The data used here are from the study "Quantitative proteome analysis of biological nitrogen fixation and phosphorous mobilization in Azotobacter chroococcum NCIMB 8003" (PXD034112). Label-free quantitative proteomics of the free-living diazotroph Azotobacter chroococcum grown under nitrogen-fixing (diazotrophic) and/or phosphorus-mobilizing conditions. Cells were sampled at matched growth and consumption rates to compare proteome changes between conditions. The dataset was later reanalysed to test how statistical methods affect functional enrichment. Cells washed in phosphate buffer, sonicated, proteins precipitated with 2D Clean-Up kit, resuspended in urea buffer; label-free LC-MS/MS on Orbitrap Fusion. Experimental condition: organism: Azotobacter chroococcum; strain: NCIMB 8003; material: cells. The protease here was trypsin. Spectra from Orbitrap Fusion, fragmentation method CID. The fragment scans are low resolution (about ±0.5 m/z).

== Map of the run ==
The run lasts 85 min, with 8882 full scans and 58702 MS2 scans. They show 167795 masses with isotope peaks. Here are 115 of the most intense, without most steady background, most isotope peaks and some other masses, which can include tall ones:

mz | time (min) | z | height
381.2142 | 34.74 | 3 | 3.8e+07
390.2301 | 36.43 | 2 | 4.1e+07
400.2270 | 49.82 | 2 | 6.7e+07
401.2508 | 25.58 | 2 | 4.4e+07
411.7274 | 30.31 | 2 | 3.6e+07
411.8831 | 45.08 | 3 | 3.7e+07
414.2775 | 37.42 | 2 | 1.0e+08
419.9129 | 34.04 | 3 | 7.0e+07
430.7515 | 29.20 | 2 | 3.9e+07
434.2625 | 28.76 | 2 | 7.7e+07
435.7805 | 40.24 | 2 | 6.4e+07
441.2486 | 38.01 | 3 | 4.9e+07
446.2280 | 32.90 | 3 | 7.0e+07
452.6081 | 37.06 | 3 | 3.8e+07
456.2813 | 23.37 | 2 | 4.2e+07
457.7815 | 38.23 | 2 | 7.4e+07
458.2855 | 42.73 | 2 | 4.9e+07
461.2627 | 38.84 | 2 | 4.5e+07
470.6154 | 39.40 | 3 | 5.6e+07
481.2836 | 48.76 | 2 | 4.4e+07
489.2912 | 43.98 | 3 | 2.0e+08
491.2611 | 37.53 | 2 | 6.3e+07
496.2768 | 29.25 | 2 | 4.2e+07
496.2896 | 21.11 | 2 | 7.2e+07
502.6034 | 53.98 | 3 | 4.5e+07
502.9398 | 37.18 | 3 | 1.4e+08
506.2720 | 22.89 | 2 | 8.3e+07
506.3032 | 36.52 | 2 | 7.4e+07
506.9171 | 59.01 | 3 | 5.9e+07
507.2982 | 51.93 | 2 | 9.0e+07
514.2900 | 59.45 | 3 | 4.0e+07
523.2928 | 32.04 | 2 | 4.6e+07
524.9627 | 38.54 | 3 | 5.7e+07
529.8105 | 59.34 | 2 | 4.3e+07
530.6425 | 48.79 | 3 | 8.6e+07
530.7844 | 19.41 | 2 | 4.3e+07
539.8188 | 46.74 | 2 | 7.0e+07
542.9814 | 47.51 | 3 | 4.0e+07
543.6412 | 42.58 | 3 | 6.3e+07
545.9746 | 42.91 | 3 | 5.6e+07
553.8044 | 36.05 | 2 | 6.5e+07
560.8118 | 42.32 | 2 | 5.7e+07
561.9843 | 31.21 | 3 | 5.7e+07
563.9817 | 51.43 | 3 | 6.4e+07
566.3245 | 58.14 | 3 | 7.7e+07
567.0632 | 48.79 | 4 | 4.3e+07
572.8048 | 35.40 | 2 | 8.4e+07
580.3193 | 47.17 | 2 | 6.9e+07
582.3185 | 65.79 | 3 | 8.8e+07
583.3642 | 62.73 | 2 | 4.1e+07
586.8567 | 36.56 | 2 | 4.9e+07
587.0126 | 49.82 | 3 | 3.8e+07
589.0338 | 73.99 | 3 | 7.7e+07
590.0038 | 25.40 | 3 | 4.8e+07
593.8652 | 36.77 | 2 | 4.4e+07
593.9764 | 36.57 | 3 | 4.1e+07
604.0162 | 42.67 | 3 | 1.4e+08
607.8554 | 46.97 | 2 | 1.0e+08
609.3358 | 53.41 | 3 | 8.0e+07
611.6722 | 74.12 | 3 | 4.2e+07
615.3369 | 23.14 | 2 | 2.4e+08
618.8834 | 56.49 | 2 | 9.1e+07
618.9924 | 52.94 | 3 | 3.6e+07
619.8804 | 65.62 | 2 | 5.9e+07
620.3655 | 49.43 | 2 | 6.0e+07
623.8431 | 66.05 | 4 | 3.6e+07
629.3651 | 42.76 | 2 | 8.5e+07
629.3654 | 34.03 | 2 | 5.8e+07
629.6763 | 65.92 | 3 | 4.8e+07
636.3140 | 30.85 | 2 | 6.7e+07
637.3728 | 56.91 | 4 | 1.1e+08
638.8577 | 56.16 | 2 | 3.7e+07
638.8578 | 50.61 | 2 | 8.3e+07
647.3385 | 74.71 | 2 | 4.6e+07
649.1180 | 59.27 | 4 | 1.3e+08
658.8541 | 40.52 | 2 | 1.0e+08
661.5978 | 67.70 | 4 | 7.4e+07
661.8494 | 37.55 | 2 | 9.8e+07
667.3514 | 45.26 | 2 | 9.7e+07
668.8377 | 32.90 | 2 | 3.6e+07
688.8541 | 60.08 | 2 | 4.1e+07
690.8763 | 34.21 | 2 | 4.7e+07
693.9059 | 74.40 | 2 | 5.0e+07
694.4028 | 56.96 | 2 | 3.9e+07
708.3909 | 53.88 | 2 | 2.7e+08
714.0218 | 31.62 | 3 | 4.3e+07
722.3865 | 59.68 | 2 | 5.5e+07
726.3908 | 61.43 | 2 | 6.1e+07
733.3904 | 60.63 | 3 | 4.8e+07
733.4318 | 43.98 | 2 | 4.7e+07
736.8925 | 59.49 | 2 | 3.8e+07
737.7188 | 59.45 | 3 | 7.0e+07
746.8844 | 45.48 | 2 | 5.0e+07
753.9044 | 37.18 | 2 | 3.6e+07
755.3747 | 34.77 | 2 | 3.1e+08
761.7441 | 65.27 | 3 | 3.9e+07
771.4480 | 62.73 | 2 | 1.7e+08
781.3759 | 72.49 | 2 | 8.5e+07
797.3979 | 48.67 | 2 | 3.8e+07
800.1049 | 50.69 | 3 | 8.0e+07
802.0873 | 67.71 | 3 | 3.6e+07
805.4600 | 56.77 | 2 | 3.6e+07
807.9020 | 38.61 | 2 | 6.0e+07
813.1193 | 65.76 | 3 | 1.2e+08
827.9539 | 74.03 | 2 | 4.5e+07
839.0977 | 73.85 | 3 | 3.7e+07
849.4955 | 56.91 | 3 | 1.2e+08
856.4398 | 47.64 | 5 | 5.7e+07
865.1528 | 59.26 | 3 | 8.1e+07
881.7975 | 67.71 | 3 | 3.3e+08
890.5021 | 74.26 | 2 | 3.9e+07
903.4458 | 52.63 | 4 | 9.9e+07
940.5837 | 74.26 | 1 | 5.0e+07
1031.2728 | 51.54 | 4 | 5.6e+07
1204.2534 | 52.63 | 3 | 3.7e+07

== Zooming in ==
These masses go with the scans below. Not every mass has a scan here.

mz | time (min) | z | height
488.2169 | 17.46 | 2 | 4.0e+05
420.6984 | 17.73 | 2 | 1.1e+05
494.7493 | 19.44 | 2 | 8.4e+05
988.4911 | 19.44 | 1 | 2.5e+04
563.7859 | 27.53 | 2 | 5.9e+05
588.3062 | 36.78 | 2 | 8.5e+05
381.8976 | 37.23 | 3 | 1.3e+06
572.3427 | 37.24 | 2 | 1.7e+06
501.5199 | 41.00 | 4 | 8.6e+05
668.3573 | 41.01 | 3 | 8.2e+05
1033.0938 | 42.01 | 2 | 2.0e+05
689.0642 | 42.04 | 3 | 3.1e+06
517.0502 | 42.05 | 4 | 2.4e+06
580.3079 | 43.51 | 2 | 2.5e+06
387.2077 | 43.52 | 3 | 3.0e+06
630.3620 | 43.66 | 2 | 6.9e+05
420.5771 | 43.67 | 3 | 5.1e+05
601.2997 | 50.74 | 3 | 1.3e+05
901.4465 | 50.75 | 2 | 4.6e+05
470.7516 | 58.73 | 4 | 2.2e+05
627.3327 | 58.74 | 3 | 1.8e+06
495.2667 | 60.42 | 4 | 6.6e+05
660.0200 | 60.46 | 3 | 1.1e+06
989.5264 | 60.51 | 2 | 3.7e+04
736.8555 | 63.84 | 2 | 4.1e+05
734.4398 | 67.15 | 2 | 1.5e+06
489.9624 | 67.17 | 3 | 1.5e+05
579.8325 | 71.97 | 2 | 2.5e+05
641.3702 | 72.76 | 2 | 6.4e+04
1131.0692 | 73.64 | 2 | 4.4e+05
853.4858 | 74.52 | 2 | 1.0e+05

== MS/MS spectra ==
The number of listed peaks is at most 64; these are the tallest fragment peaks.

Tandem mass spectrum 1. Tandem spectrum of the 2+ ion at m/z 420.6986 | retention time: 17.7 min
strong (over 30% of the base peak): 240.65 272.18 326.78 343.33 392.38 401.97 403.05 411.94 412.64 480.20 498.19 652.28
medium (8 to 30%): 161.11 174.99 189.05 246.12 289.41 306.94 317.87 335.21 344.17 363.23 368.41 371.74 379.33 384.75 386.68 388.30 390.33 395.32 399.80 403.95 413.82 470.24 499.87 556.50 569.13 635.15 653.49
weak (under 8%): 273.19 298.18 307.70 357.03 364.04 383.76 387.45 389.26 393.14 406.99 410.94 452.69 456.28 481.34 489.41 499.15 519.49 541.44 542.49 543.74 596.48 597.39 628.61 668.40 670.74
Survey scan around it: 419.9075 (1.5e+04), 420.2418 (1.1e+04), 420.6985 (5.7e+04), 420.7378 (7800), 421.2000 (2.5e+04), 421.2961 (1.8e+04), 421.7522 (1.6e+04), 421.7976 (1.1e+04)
Possible identities:
- GMGDHAPR [99%]
Explained peaks:
174.99,y1
272.18,y2
343.33,y3
480.20,y4
240.65,y4²⁺
298.18,y5²⁺
652.28,y6
326.78,y6²⁺
392.38,y7²⁺
189.05,b2
246.12,b3
498.19,b5
569.13,b6
161.11,a2
411.94,p-H2O²⁺
412.64,p-NH3²⁺
481.34,y4+i
499.15,b5+i

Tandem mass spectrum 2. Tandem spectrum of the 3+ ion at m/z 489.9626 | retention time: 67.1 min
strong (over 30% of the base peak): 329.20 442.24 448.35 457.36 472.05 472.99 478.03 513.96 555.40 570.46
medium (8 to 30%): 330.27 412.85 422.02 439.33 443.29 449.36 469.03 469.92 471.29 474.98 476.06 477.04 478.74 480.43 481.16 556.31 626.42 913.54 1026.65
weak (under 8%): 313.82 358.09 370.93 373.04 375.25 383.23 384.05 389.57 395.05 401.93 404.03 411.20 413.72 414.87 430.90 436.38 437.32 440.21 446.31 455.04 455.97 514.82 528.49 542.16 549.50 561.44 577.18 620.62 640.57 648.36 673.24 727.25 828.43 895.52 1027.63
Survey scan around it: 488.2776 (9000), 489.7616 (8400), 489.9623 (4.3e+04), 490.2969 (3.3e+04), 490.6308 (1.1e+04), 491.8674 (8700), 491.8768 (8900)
Possible identities:
- QADIVITTALIPGR [99%]
Explained peaks:
329.20,y3
442.24,y4
555.40,y5
626.42,y6
828.43,y8
414.87,y8²⁺
471.29,y9²⁺
640.57,b6
422.02,b8²⁺
913.54,b9
457.36,b9²⁺
1026.65,b10
513.96,b10²⁺
570.46,b11²⁺
411.20,b4-NH3
412.85,b8-H2O²⁺
895.52,b9-H2O
448.35,b9-H2O²⁺
443.29,y4+i
556.31,y5+i
1027.63,b10+i

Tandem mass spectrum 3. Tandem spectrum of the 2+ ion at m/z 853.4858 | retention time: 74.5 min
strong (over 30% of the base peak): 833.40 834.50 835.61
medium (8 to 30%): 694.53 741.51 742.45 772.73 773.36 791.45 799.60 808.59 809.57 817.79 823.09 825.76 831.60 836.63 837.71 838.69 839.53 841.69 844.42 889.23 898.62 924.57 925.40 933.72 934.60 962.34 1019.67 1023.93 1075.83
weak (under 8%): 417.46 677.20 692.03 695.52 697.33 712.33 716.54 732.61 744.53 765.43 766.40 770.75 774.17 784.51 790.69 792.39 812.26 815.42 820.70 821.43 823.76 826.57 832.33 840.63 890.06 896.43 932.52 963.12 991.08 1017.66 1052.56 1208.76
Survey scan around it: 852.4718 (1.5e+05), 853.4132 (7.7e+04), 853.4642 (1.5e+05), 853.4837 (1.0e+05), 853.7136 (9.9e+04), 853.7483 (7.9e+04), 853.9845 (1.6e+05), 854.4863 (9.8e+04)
Possible identities:
- ELAALGVEILSTGGTFK [50%]
Explained peaks:
697.33,y7
1052.56,y10
1208.76,y12
732.61,y15²⁺
896.43,b9
765.43,b8-H2O
844.42,p-H2O²⁺

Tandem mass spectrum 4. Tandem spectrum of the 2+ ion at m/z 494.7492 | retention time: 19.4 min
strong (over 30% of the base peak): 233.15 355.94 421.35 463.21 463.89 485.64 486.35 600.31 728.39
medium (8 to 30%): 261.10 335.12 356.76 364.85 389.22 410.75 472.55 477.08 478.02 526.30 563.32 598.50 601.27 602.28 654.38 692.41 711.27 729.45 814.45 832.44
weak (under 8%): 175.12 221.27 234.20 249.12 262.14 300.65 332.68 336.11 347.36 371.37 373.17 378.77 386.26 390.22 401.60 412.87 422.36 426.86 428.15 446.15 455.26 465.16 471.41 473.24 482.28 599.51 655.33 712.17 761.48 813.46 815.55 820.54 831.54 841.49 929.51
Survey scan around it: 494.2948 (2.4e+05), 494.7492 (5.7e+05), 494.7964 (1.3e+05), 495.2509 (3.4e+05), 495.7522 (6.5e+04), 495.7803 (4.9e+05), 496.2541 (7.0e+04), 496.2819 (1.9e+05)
Possible identities:
- FLQHQC(+57.02)R [99%]
Explained peaks:
175.12,y1
335.12,y2
463.21,y3
600.31,y4
300.65,y4²⁺
728.39,y5
364.85,y5²⁺
841.49,y6
421.35,y6²⁺
261.10,b2
389.22,b3
526.30,b4
654.38,b5
814.45,b6
446.15,y3-NH3
711.27,y5-NH3
233.15,a2
485.64,p-H2O²⁺
601.27,y4+i
655.33,b5+i
712.17,y5-NH3+i
729.45,y5+i
815.55,b6+i

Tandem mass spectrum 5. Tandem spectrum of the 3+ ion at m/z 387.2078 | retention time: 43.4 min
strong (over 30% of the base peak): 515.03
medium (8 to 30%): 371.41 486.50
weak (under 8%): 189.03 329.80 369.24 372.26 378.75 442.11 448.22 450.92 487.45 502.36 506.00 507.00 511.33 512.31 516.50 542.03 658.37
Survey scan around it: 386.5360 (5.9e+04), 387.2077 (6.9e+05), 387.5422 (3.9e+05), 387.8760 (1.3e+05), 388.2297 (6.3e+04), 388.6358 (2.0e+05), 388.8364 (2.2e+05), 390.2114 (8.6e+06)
Possible identities:
- MGAEIFHNLK [99%]
Explained peaks:
511.33,y4
486.50,y8²⁺
515.03,y9²⁺
512.31,y4+i

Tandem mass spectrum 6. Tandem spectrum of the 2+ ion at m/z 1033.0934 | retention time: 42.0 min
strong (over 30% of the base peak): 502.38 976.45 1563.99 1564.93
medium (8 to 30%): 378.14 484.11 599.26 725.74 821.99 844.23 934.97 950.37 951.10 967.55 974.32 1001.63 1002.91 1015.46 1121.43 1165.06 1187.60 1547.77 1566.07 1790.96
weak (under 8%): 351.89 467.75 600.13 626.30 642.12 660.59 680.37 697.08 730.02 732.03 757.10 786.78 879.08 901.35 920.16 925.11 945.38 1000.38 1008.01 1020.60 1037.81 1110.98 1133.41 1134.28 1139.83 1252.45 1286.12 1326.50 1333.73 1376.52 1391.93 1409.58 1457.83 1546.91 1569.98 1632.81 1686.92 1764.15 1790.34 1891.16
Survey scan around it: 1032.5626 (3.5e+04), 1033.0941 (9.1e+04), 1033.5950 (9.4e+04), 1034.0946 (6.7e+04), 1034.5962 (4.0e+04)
Possible identities:
- ARGVNKVILIGNVGGDPETR [90%]
Explained peaks:
502.38,y4
1001.63,y10
626.30,b6
725.74,b7
1391.93,b14
1563.99,b16
1891.16,b19
599.26,y5-H2O
1764.15,y17-NH3
1546.91,b16-NH3
600.13,y5-H2O+i
1564.93,b16+i

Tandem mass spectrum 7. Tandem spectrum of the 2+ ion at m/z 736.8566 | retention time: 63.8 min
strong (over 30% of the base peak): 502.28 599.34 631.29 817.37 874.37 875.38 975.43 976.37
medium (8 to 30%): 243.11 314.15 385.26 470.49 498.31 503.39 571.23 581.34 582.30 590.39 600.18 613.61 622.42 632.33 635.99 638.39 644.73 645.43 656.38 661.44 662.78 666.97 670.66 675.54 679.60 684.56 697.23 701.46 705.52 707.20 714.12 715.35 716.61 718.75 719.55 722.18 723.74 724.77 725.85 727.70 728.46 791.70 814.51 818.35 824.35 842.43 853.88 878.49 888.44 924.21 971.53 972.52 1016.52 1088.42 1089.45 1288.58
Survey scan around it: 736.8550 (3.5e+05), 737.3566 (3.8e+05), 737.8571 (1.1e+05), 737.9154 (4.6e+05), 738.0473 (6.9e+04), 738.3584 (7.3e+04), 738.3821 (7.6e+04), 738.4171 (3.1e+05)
Possible identities:
- ALAELTGWEMQHS [99%]
Explained peaks:
243.11,y2
502.28,y4
631.29,y5
817.37,y6
874.37,y7
975.43,y8
1088.42,y9
1288.58,y11
701.46,y12²⁺
385.26,b4
498.31,b5
599.34,b6
656.38,b7
842.43,b8
971.53,b9
581.34,b6-H2O
638.39,b7-H2O
814.51,a8
503.39,y4+i
582.30,b6-H2O+i
600.18,b6+i
632.33,y5+i
818.35,y6+i
875.38,y7+i
972.52,b9+i
976.37,y8+i
1089.45,y9+i

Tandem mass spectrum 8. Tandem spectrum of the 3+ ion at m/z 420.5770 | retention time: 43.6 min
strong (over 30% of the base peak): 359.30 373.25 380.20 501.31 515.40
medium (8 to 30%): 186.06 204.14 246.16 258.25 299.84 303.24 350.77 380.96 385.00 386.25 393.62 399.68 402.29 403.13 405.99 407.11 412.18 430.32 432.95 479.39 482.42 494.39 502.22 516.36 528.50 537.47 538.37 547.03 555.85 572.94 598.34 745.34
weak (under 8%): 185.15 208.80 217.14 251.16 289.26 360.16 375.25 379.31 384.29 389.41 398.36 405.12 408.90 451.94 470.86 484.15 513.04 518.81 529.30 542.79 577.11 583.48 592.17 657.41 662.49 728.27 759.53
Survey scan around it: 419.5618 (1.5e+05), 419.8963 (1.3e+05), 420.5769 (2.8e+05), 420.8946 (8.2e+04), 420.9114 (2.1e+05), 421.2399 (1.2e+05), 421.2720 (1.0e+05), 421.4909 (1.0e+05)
Possible identities:
- KDEQPFVLVGK [99%]
Explained peaks:
204.14,y2
303.24,y3
515.40,y5
258.25,y5²⁺
662.49,y6
759.53,y7
380.20,y7²⁺
501.31,b4
251.16,b4²⁺
598.34,b5
299.84,b5²⁺
745.34,b6
479.39,b8²⁺
398.36,y4-H2O
373.25,b3 or b6²⁺
502.22,b4+i
516.36,y5+i

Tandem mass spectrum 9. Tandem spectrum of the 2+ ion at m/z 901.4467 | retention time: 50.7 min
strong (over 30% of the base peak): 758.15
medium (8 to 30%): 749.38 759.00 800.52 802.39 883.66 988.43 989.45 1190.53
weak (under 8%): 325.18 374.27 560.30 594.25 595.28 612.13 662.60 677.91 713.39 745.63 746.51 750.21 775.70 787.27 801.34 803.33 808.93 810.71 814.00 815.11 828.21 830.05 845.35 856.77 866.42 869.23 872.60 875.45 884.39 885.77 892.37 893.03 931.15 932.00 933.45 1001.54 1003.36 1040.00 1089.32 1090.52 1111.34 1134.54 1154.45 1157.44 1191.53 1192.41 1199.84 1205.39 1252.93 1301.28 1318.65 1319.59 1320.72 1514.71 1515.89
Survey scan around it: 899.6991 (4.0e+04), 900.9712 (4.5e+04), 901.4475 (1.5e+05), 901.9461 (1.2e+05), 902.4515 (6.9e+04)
Possible identities:
- WTPVQTTGEGGQWQAR [99%]
Explained peaks:
374.27,y3
560.30,y4
802.39,y7
988.43,y9
1190.53,y11
1318.65,y12
1514.71,y14
758.15,y14²⁺
713.39,b6
594.25,b5-H2O
803.33,y7+i
1191.53,y11+i
1515.89,y14+i

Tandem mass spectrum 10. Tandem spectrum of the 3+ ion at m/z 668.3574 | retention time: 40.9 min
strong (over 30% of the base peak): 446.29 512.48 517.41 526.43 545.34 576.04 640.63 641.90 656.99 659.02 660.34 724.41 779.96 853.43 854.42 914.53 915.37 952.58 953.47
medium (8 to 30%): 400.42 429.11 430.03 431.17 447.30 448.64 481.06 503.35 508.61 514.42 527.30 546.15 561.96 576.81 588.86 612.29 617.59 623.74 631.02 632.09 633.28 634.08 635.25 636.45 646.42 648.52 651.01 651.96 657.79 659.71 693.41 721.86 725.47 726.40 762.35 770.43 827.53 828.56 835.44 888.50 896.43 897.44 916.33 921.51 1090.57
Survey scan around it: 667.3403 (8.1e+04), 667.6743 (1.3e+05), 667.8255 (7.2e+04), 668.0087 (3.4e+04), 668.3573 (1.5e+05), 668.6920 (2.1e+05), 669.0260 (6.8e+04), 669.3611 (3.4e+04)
Possible identities:
- ARGITINTSHVEYDSAVR(+14.02) [55%]
- ARGITINTSHVEYD(+14.02)SAVR [30%]
The peaks do not settle the modification site.
Explained peaks, assuming the first:
446.29,y4
724.41,y6
853.43,y7
952.58,y8
545.34,y9²⁺
588.86,y10²⁺
888.50,y16²⁺
827.53,b8
914.53,b9
526.43,b10²⁺
576.04,b11²⁺
640.63,b12²⁺
721.86,b13²⁺
835.44,y7-H2O
517.41,b10-H2O²⁺
770.43,b14-H2O²⁺
447.30,y4+i
725.47,y6+i
854.42,y7+i
953.47,y8+i

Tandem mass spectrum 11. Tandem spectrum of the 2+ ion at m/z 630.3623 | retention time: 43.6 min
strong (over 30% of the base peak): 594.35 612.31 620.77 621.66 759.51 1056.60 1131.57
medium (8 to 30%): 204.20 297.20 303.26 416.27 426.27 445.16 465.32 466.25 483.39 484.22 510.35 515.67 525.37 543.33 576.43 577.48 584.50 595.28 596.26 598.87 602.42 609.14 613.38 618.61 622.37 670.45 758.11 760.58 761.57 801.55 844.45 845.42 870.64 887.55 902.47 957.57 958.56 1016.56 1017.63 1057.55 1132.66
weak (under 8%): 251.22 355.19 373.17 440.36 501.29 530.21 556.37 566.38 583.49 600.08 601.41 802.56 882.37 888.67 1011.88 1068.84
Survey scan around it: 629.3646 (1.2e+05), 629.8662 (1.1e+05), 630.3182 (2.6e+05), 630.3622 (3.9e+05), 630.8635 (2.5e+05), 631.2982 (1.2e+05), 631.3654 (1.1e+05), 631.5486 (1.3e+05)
Same neutral mass as scan 8, at another charge and at about the same time. Shared peaks include scan 8's b4, y2, y3 and y7.
Possible identities:
- KDEQPFVLVGK [99%]
Explained peaks:
204.20,y2
303.26,y3
416.27,y4
759.51,y7
887.55,y8
1016.56,y9
1131.57,y10
566.38,y10²⁺
373.17,b3
501.29,b4
844.45,b7
957.57,b8
1056.60,b9
355.19,b3-H2O
484.22,b4-NH3
621.66,p-H2O²⁺
760.58,y7+i
845.42,b7+i
888.67,y8+i
958.56,b8+i
1017.63,y9+i
1057.55,b9+i
1132.66,y10+i

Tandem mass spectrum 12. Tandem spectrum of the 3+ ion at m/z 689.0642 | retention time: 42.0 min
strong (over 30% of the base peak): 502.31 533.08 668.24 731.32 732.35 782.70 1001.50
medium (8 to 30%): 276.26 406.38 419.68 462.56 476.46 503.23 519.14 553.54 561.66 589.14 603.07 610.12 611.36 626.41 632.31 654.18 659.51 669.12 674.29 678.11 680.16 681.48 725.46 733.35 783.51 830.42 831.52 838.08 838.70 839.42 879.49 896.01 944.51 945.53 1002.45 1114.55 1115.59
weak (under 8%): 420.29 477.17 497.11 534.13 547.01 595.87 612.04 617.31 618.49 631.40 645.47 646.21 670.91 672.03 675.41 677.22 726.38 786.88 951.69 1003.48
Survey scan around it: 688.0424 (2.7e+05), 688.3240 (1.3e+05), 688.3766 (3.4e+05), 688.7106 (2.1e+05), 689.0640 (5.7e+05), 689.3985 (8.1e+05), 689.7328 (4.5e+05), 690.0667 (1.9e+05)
The same neutral mass as scan 6, in a different charge state and at about the same time. The peaks in common include that scan's b6, b7, y4 and y10.
Possible identities:
- ARGVNKVILIGNVGGDPETR [99%]
Explained peaks:
276.26,y2
502.31,y4
617.31,y5
674.29,y6
731.32,y7
830.42,y8
944.51,y9
1001.50,y10
1114.55,y11
670.91,y13²⁺
626.41,b6
725.46,b7
838.70,b8
951.69,b9
476.46,b9²⁺
533.08,b10²⁺
618.49,b12²⁺
668.24,b13²⁺
782.70,b16²⁺
561.66,b11²⁺ or y16³⁺
503.23,y4+i
675.41,y6+i
726.38,b7+i
732.35,y7+i
831.52,y8+i
945.53,y9+i
1002.45,y10+i

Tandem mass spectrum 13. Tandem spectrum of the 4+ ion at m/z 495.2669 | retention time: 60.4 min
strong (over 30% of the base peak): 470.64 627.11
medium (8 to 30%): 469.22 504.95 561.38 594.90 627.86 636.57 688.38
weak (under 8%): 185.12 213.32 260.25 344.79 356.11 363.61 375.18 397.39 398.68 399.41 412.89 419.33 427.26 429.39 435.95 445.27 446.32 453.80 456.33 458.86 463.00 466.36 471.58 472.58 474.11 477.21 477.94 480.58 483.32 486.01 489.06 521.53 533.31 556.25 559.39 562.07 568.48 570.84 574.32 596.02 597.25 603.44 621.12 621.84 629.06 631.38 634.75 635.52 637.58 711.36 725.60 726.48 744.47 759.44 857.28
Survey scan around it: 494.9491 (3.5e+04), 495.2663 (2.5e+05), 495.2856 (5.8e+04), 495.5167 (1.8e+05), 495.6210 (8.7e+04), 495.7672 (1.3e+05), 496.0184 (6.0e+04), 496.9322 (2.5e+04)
Possible identities:
- VPDREEMLALLHQAAER [99%]
Explained peaks:
375.18,y3
574.32,y5
711.36,y6
504.95,y9²⁺
561.38,y10²⁺
594.90,y15³⁺
857.28,b7
469.22,y8²⁺ or b12³⁺
627.11,y11²⁺ or y16³⁺

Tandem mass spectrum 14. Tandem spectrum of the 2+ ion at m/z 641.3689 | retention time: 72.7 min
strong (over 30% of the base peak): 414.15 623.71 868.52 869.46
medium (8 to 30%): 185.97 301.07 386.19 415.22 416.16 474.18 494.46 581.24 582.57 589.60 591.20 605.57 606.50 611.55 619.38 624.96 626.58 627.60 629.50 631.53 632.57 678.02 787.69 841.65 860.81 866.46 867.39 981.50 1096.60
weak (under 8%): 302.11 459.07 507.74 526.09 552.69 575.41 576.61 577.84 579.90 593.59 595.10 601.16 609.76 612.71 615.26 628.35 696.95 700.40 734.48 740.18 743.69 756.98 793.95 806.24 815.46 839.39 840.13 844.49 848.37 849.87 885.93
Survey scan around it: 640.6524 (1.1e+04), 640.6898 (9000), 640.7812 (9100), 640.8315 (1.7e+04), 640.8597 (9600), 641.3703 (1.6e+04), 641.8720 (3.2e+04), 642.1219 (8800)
Possible identities:
- NADLPALIDLAR [98%]
Explained peaks:
474.18,y4
700.40,y6
868.52,y8
981.50,y9
1096.60,y10
185.97,b2
301.07,b3
414.15,b4
386.19,a4 or y7²⁺
632.57,p-H2O²⁺
869.46,y8+i

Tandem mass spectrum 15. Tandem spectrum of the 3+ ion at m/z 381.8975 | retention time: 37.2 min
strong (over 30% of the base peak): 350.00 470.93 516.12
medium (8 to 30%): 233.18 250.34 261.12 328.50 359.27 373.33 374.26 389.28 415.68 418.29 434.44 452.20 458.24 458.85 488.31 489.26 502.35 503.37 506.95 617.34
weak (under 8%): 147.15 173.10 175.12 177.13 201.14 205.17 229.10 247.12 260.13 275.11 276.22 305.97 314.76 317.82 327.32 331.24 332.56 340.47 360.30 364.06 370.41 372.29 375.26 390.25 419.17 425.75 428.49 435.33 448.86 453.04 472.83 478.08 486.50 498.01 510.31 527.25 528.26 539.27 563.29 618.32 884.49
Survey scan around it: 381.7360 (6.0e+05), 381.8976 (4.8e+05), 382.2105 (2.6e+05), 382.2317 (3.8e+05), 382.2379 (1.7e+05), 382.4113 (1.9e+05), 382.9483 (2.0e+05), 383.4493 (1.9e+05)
Possible identities:
- LDKAVEEVIK [99%]
Explained peaks:
147.15,y1
260.13,y2
359.27,y3
488.31,y4
617.34,y5
458.24,y8²⁺
516.12,y9²⁺
229.10,b2
527.25,b5
328.50,b6²⁺
884.49,b8
350.00,y6-H2O²⁺
506.95,y9-H2O²⁺
201.14,a2
360.30,y3+i
618.32,y5+i

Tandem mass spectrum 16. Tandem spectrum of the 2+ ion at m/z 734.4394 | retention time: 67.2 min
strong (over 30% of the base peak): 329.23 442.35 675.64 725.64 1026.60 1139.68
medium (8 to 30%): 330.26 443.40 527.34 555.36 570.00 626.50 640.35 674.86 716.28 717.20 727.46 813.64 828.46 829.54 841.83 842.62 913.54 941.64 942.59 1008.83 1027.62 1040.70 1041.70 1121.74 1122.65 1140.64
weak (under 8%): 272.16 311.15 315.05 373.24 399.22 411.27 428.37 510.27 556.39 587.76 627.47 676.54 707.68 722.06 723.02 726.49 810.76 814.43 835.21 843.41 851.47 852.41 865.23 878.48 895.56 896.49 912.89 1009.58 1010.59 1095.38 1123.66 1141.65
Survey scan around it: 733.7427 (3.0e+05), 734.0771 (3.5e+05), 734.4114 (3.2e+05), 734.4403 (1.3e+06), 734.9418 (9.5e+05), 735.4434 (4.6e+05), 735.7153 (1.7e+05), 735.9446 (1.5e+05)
Same neutral mass as scan 2, at another charge and at about the same time. Shared peaks include that scan's b6, b9, b10, y3, y4, y5, y6 and y8.
Possible identities:
- QADIVITTALIPGR [99%]
Explained peaks:
329.23,y3
442.35,y4
555.36,y5
626.50,y6
727.46,y7
828.46,y8
941.64,y9
1040.70,y10
315.05,b3
428.37,b4
527.34,b5
640.35,b6
913.54,b9
1026.60,b10
1139.68,b11
311.15,y3-H2O
411.27,b4-NH3
510.27,b5-NH3
895.56,b9-H2O
1009.58,b10-NH3
1121.74,b11-H2O
725.64,p-H2O²⁺
443.40,y4+i
556.39,y5+i
627.47,y6+i
829.54,y8+i
942.59,y9+i
1010.59,b10-NH3+i
1027.62,b10+i
1041.70,y10+i
1140.64,b11+i

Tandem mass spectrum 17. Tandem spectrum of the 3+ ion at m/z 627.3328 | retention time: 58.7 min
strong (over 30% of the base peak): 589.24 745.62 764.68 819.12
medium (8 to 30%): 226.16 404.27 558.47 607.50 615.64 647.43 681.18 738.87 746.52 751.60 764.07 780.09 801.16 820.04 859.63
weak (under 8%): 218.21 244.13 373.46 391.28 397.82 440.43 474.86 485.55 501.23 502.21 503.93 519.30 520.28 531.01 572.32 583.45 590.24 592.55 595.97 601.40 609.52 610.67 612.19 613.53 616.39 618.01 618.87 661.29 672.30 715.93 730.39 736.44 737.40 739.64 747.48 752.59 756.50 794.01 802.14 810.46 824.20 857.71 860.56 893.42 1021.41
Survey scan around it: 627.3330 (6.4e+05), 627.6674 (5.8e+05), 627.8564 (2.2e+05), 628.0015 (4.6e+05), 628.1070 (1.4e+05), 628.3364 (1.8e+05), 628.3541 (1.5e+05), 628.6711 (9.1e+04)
Possible identities:
- DKFENMGAQLVKDVASK [99%]
Explained peaks:
404.27,y4
519.30,y5
647.43,y6
746.52,y7
859.63,y8
558.47,y11²⁺
681.18,y13²⁺
745.62,y14²⁺
819.12,y15²⁺
589.24,y16³⁺
244.13,b2
391.28,b3
893.42,b8
1021.41,b9
738.87,b13²⁺
226.16,b2-H2O
747.48,y7+i
860.56,y8+i

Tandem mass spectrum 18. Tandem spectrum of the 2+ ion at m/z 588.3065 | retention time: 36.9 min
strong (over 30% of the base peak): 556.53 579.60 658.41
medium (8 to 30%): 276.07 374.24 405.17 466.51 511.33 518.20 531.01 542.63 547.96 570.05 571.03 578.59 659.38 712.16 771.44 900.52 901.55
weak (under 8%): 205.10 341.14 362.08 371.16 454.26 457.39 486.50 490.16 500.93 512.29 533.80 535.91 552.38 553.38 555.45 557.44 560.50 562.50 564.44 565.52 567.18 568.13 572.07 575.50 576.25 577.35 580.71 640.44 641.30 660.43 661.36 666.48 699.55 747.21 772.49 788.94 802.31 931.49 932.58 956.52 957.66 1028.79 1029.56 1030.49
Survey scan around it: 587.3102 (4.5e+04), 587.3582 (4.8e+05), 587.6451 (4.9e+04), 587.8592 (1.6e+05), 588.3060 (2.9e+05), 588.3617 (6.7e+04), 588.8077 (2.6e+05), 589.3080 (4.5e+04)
Possible identities:
- M(+15.99)GAEIFHNLK [99%]
Explained peaks:
374.24,y3
511.33,y4
658.41,y5
771.44,y6
900.52,y7
205.10,b2
276.07,b3
405.17,b4
518.20,b5
802.31,b7
1029.56,b9
579.60,p-H2O²⁺
512.29,y4+i
659.38,y5+i
772.49,y6+i
901.55,y7+i

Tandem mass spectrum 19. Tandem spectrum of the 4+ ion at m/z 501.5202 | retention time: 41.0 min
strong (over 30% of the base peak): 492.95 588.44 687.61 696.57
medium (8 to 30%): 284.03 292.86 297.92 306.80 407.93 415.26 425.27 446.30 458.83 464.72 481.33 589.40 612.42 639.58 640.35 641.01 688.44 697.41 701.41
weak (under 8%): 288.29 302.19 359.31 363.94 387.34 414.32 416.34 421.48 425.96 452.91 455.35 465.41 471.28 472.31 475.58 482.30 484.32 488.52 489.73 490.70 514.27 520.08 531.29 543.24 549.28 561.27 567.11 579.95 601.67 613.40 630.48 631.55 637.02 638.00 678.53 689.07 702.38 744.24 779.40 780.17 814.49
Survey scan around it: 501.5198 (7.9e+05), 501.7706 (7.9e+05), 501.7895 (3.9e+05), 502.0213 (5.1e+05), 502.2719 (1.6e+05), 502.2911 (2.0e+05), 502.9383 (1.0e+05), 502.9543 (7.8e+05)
Possible identities:
- ARGITINTSHVEYDSAVR(+14.02) [35%]
Explained peaks:
288.29,y2
359.31,y3
446.30,y4
561.27,y5
588.44,y10²⁺
639.58,y11²⁺
696.57,y12²⁺
464.72,y12³⁺
612.42,b6
306.80,b6²⁺
687.61,y12-H2O²⁺
481.33,b5-H2O
613.40,b6+i

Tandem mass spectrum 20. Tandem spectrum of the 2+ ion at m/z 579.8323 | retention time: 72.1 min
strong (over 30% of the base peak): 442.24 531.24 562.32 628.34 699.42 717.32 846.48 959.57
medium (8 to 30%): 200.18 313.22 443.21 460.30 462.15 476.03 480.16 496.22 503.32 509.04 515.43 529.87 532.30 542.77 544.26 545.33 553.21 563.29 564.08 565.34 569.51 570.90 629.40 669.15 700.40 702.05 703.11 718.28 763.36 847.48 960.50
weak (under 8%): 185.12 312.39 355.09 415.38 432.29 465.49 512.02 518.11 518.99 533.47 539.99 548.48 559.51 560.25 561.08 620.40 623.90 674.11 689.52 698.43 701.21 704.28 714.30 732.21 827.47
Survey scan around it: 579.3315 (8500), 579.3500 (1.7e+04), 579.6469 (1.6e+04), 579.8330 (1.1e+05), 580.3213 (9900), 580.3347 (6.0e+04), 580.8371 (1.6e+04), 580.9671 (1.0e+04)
Possible identities:
- AQLFAWPGLR [99%]
Explained peaks:
628.34,y5
699.42,y6
846.48,y7
959.57,y8
544.26,y9²⁺
200.18,b2
313.22,b3
460.30,b4
531.24,b5
717.32,b6
432.29,a4
503.32,a5
442.24,y4 or b4-H2O
570.90,p-H2O²⁺
532.30,b5+i
629.40,y5+i
718.28,b6+i
847.48,y7+i
960.50,y8+i

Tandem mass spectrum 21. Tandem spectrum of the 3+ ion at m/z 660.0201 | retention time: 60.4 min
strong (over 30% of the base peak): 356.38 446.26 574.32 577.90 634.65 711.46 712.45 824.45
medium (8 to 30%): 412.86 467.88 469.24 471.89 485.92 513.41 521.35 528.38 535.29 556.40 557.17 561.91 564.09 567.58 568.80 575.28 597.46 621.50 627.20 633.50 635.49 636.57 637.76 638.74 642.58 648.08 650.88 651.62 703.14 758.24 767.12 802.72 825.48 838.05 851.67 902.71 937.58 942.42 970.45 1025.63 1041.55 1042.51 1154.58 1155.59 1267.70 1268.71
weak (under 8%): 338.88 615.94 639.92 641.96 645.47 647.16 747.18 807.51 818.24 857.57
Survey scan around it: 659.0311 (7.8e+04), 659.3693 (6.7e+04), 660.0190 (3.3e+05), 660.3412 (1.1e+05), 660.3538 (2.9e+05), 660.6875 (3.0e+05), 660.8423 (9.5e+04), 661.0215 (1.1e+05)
The same neutral mass as scan 13, at another charge and at about the same time. Recurring here: that scan's b7, y5 and y6.
Possible identities:
- VPDREEMLALLHQAAER [99%]
Explained peaks:
446.26,y4
574.32,y5
711.46,y6
356.38,y6²⁺
824.45,y7
937.58,y8
597.46,b5
857.57,b7
970.45,b8
485.92,b8²⁺
1041.55,b9
521.35,b9²⁺
1154.58,b10
577.90,b10²⁺
1267.70,b11
634.65,b11²⁺
703.14,b12²⁺
767.12,b13²⁺
802.72,b14²⁺
838.05,b15²⁺
902.71,b16²⁺
807.51,y7-NH3
469.24,y8²⁺ or b12³⁺
556.40,y14³⁺ or y5-H2O
627.20,y11²⁺ or y16³⁺
575.28,y5+i
712.45,y6+i
825.48,y7+i
1042.51,b9+i
1155.59,b10+i
1268.71,b11+i

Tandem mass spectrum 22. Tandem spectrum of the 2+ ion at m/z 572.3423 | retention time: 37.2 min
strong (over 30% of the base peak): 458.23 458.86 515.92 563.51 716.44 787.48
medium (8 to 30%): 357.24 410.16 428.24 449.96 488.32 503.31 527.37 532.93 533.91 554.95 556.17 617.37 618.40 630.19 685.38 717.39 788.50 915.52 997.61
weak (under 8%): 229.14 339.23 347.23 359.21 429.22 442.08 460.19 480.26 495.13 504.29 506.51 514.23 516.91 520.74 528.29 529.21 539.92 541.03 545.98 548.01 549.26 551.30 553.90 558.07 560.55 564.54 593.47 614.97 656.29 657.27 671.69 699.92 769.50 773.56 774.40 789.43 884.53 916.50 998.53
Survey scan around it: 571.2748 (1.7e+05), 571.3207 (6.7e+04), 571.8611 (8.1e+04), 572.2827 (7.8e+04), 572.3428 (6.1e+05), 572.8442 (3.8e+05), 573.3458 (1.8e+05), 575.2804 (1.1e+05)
The same neutral mass as scan 15, at another charge and at about the same time. Shared peaks include that scan's b2, b5, b8, y3, y4, y5, y8²⁺ and y9²⁺.
Possible identities:
- LDKAVEEVIK [99%]
Explained peaks:
359.21,y3
488.32,y4
617.37,y5
716.44,y6
787.48,y7
915.52,y8
458.23,y8²⁺
515.92,y9²⁺
229.14,b2
357.24,b3
428.24,b4
527.37,b5
656.29,b6
884.53,b8
997.61,b9
769.50,y7-H2O
339.23,b3-H2O
410.16,b4-H2O
563.51,p-H2O²⁺
429.22,b4+i
528.29,b5+i
717.39,y6+i
788.50,y7+i
916.50,y8+i
998.53,b9+i

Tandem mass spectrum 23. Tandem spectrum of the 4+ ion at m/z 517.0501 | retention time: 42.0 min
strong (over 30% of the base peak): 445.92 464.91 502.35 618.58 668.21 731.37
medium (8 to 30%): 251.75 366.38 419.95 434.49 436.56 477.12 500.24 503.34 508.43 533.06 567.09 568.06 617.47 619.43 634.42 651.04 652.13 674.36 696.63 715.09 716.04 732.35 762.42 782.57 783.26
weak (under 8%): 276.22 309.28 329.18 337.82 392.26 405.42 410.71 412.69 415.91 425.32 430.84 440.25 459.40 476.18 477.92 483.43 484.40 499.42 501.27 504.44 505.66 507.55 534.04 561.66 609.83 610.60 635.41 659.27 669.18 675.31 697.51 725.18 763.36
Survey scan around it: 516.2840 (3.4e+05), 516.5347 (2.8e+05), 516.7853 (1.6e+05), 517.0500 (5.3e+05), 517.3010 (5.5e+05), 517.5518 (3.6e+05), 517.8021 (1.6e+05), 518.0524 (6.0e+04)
The same neutral mass as scan 12, in a different charge state and at about the same time. Shared peaks include that scan's b12²⁺, b13²⁺, b16²⁺, y2, y4, y5, y6 and y7.
Possible identities:
- ARGVNKVILIGNVGGDPETR [99%]
Explained peaks:
276.22,y2
502.35,y4
251.75,y4²⁺
617.47,y5
674.36,y6
731.37,y7
419.95,b8²⁺
533.06,b10²⁺
618.58,b12²⁺
668.21,b13²⁺
445.92,b13³⁺
696.63,b14²⁺
464.91,b14³⁺
782.57,b16²⁺
366.38,y7²⁺ or b4-H2O
503.34,y4+i
675.31,y6+i
732.35,y7+i

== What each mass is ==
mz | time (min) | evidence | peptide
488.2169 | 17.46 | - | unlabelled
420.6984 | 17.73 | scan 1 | GMGDHAPR
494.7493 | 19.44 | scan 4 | FLQHQC(+57.02)R
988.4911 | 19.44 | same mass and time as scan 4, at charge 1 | FLQHQC(+57.02)R
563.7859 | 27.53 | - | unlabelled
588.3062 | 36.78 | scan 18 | M(+15.99)GAEIFHNLK
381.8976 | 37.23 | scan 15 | LDKAVEEVIK
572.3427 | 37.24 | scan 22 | LDKAVEEVIK
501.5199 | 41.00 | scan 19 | ARGITINTSHVEYDSAVR(+14.02) (only a guess)
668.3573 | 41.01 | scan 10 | ARGITINTSHVEYDSAVR(+14.02) (site uncertain)
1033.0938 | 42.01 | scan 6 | ARGVNKVILIGNVGGDPETR
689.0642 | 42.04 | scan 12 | ARGVNKVILIGNVGGDPETR
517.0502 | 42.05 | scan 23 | ARGVNKVILIGNVGGDPETR
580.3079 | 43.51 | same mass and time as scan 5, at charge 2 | MGAEIFHNLK
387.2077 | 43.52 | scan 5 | MGAEIFHNLK
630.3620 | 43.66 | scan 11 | KDEQPFVLVGK
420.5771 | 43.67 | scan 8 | KDEQPFVLVGK
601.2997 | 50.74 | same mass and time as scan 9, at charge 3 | WTPVQTTGEGGQWQAR
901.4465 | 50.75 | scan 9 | WTPVQTTGEGGQWQAR
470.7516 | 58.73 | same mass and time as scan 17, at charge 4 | DKFENMGAQLVKDVASK
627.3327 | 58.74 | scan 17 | DKFENMGAQLVKDVASK
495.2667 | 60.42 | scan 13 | VPDREEMLALLHQAAER
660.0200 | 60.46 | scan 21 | VPDREEMLALLHQAAER
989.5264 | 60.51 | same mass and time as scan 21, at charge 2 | VPDREEMLALLHQAAER
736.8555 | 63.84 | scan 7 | ALAELTGWEMQHS
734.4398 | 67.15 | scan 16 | QADIVITTALIPGR
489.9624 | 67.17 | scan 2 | QADIVITTALIPGR
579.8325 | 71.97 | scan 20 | AQLFAWPGLR
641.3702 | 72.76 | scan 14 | NADLPALIDLAR
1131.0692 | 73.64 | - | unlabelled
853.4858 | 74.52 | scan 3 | ELAALGVEILSTGGTFK (uncertain)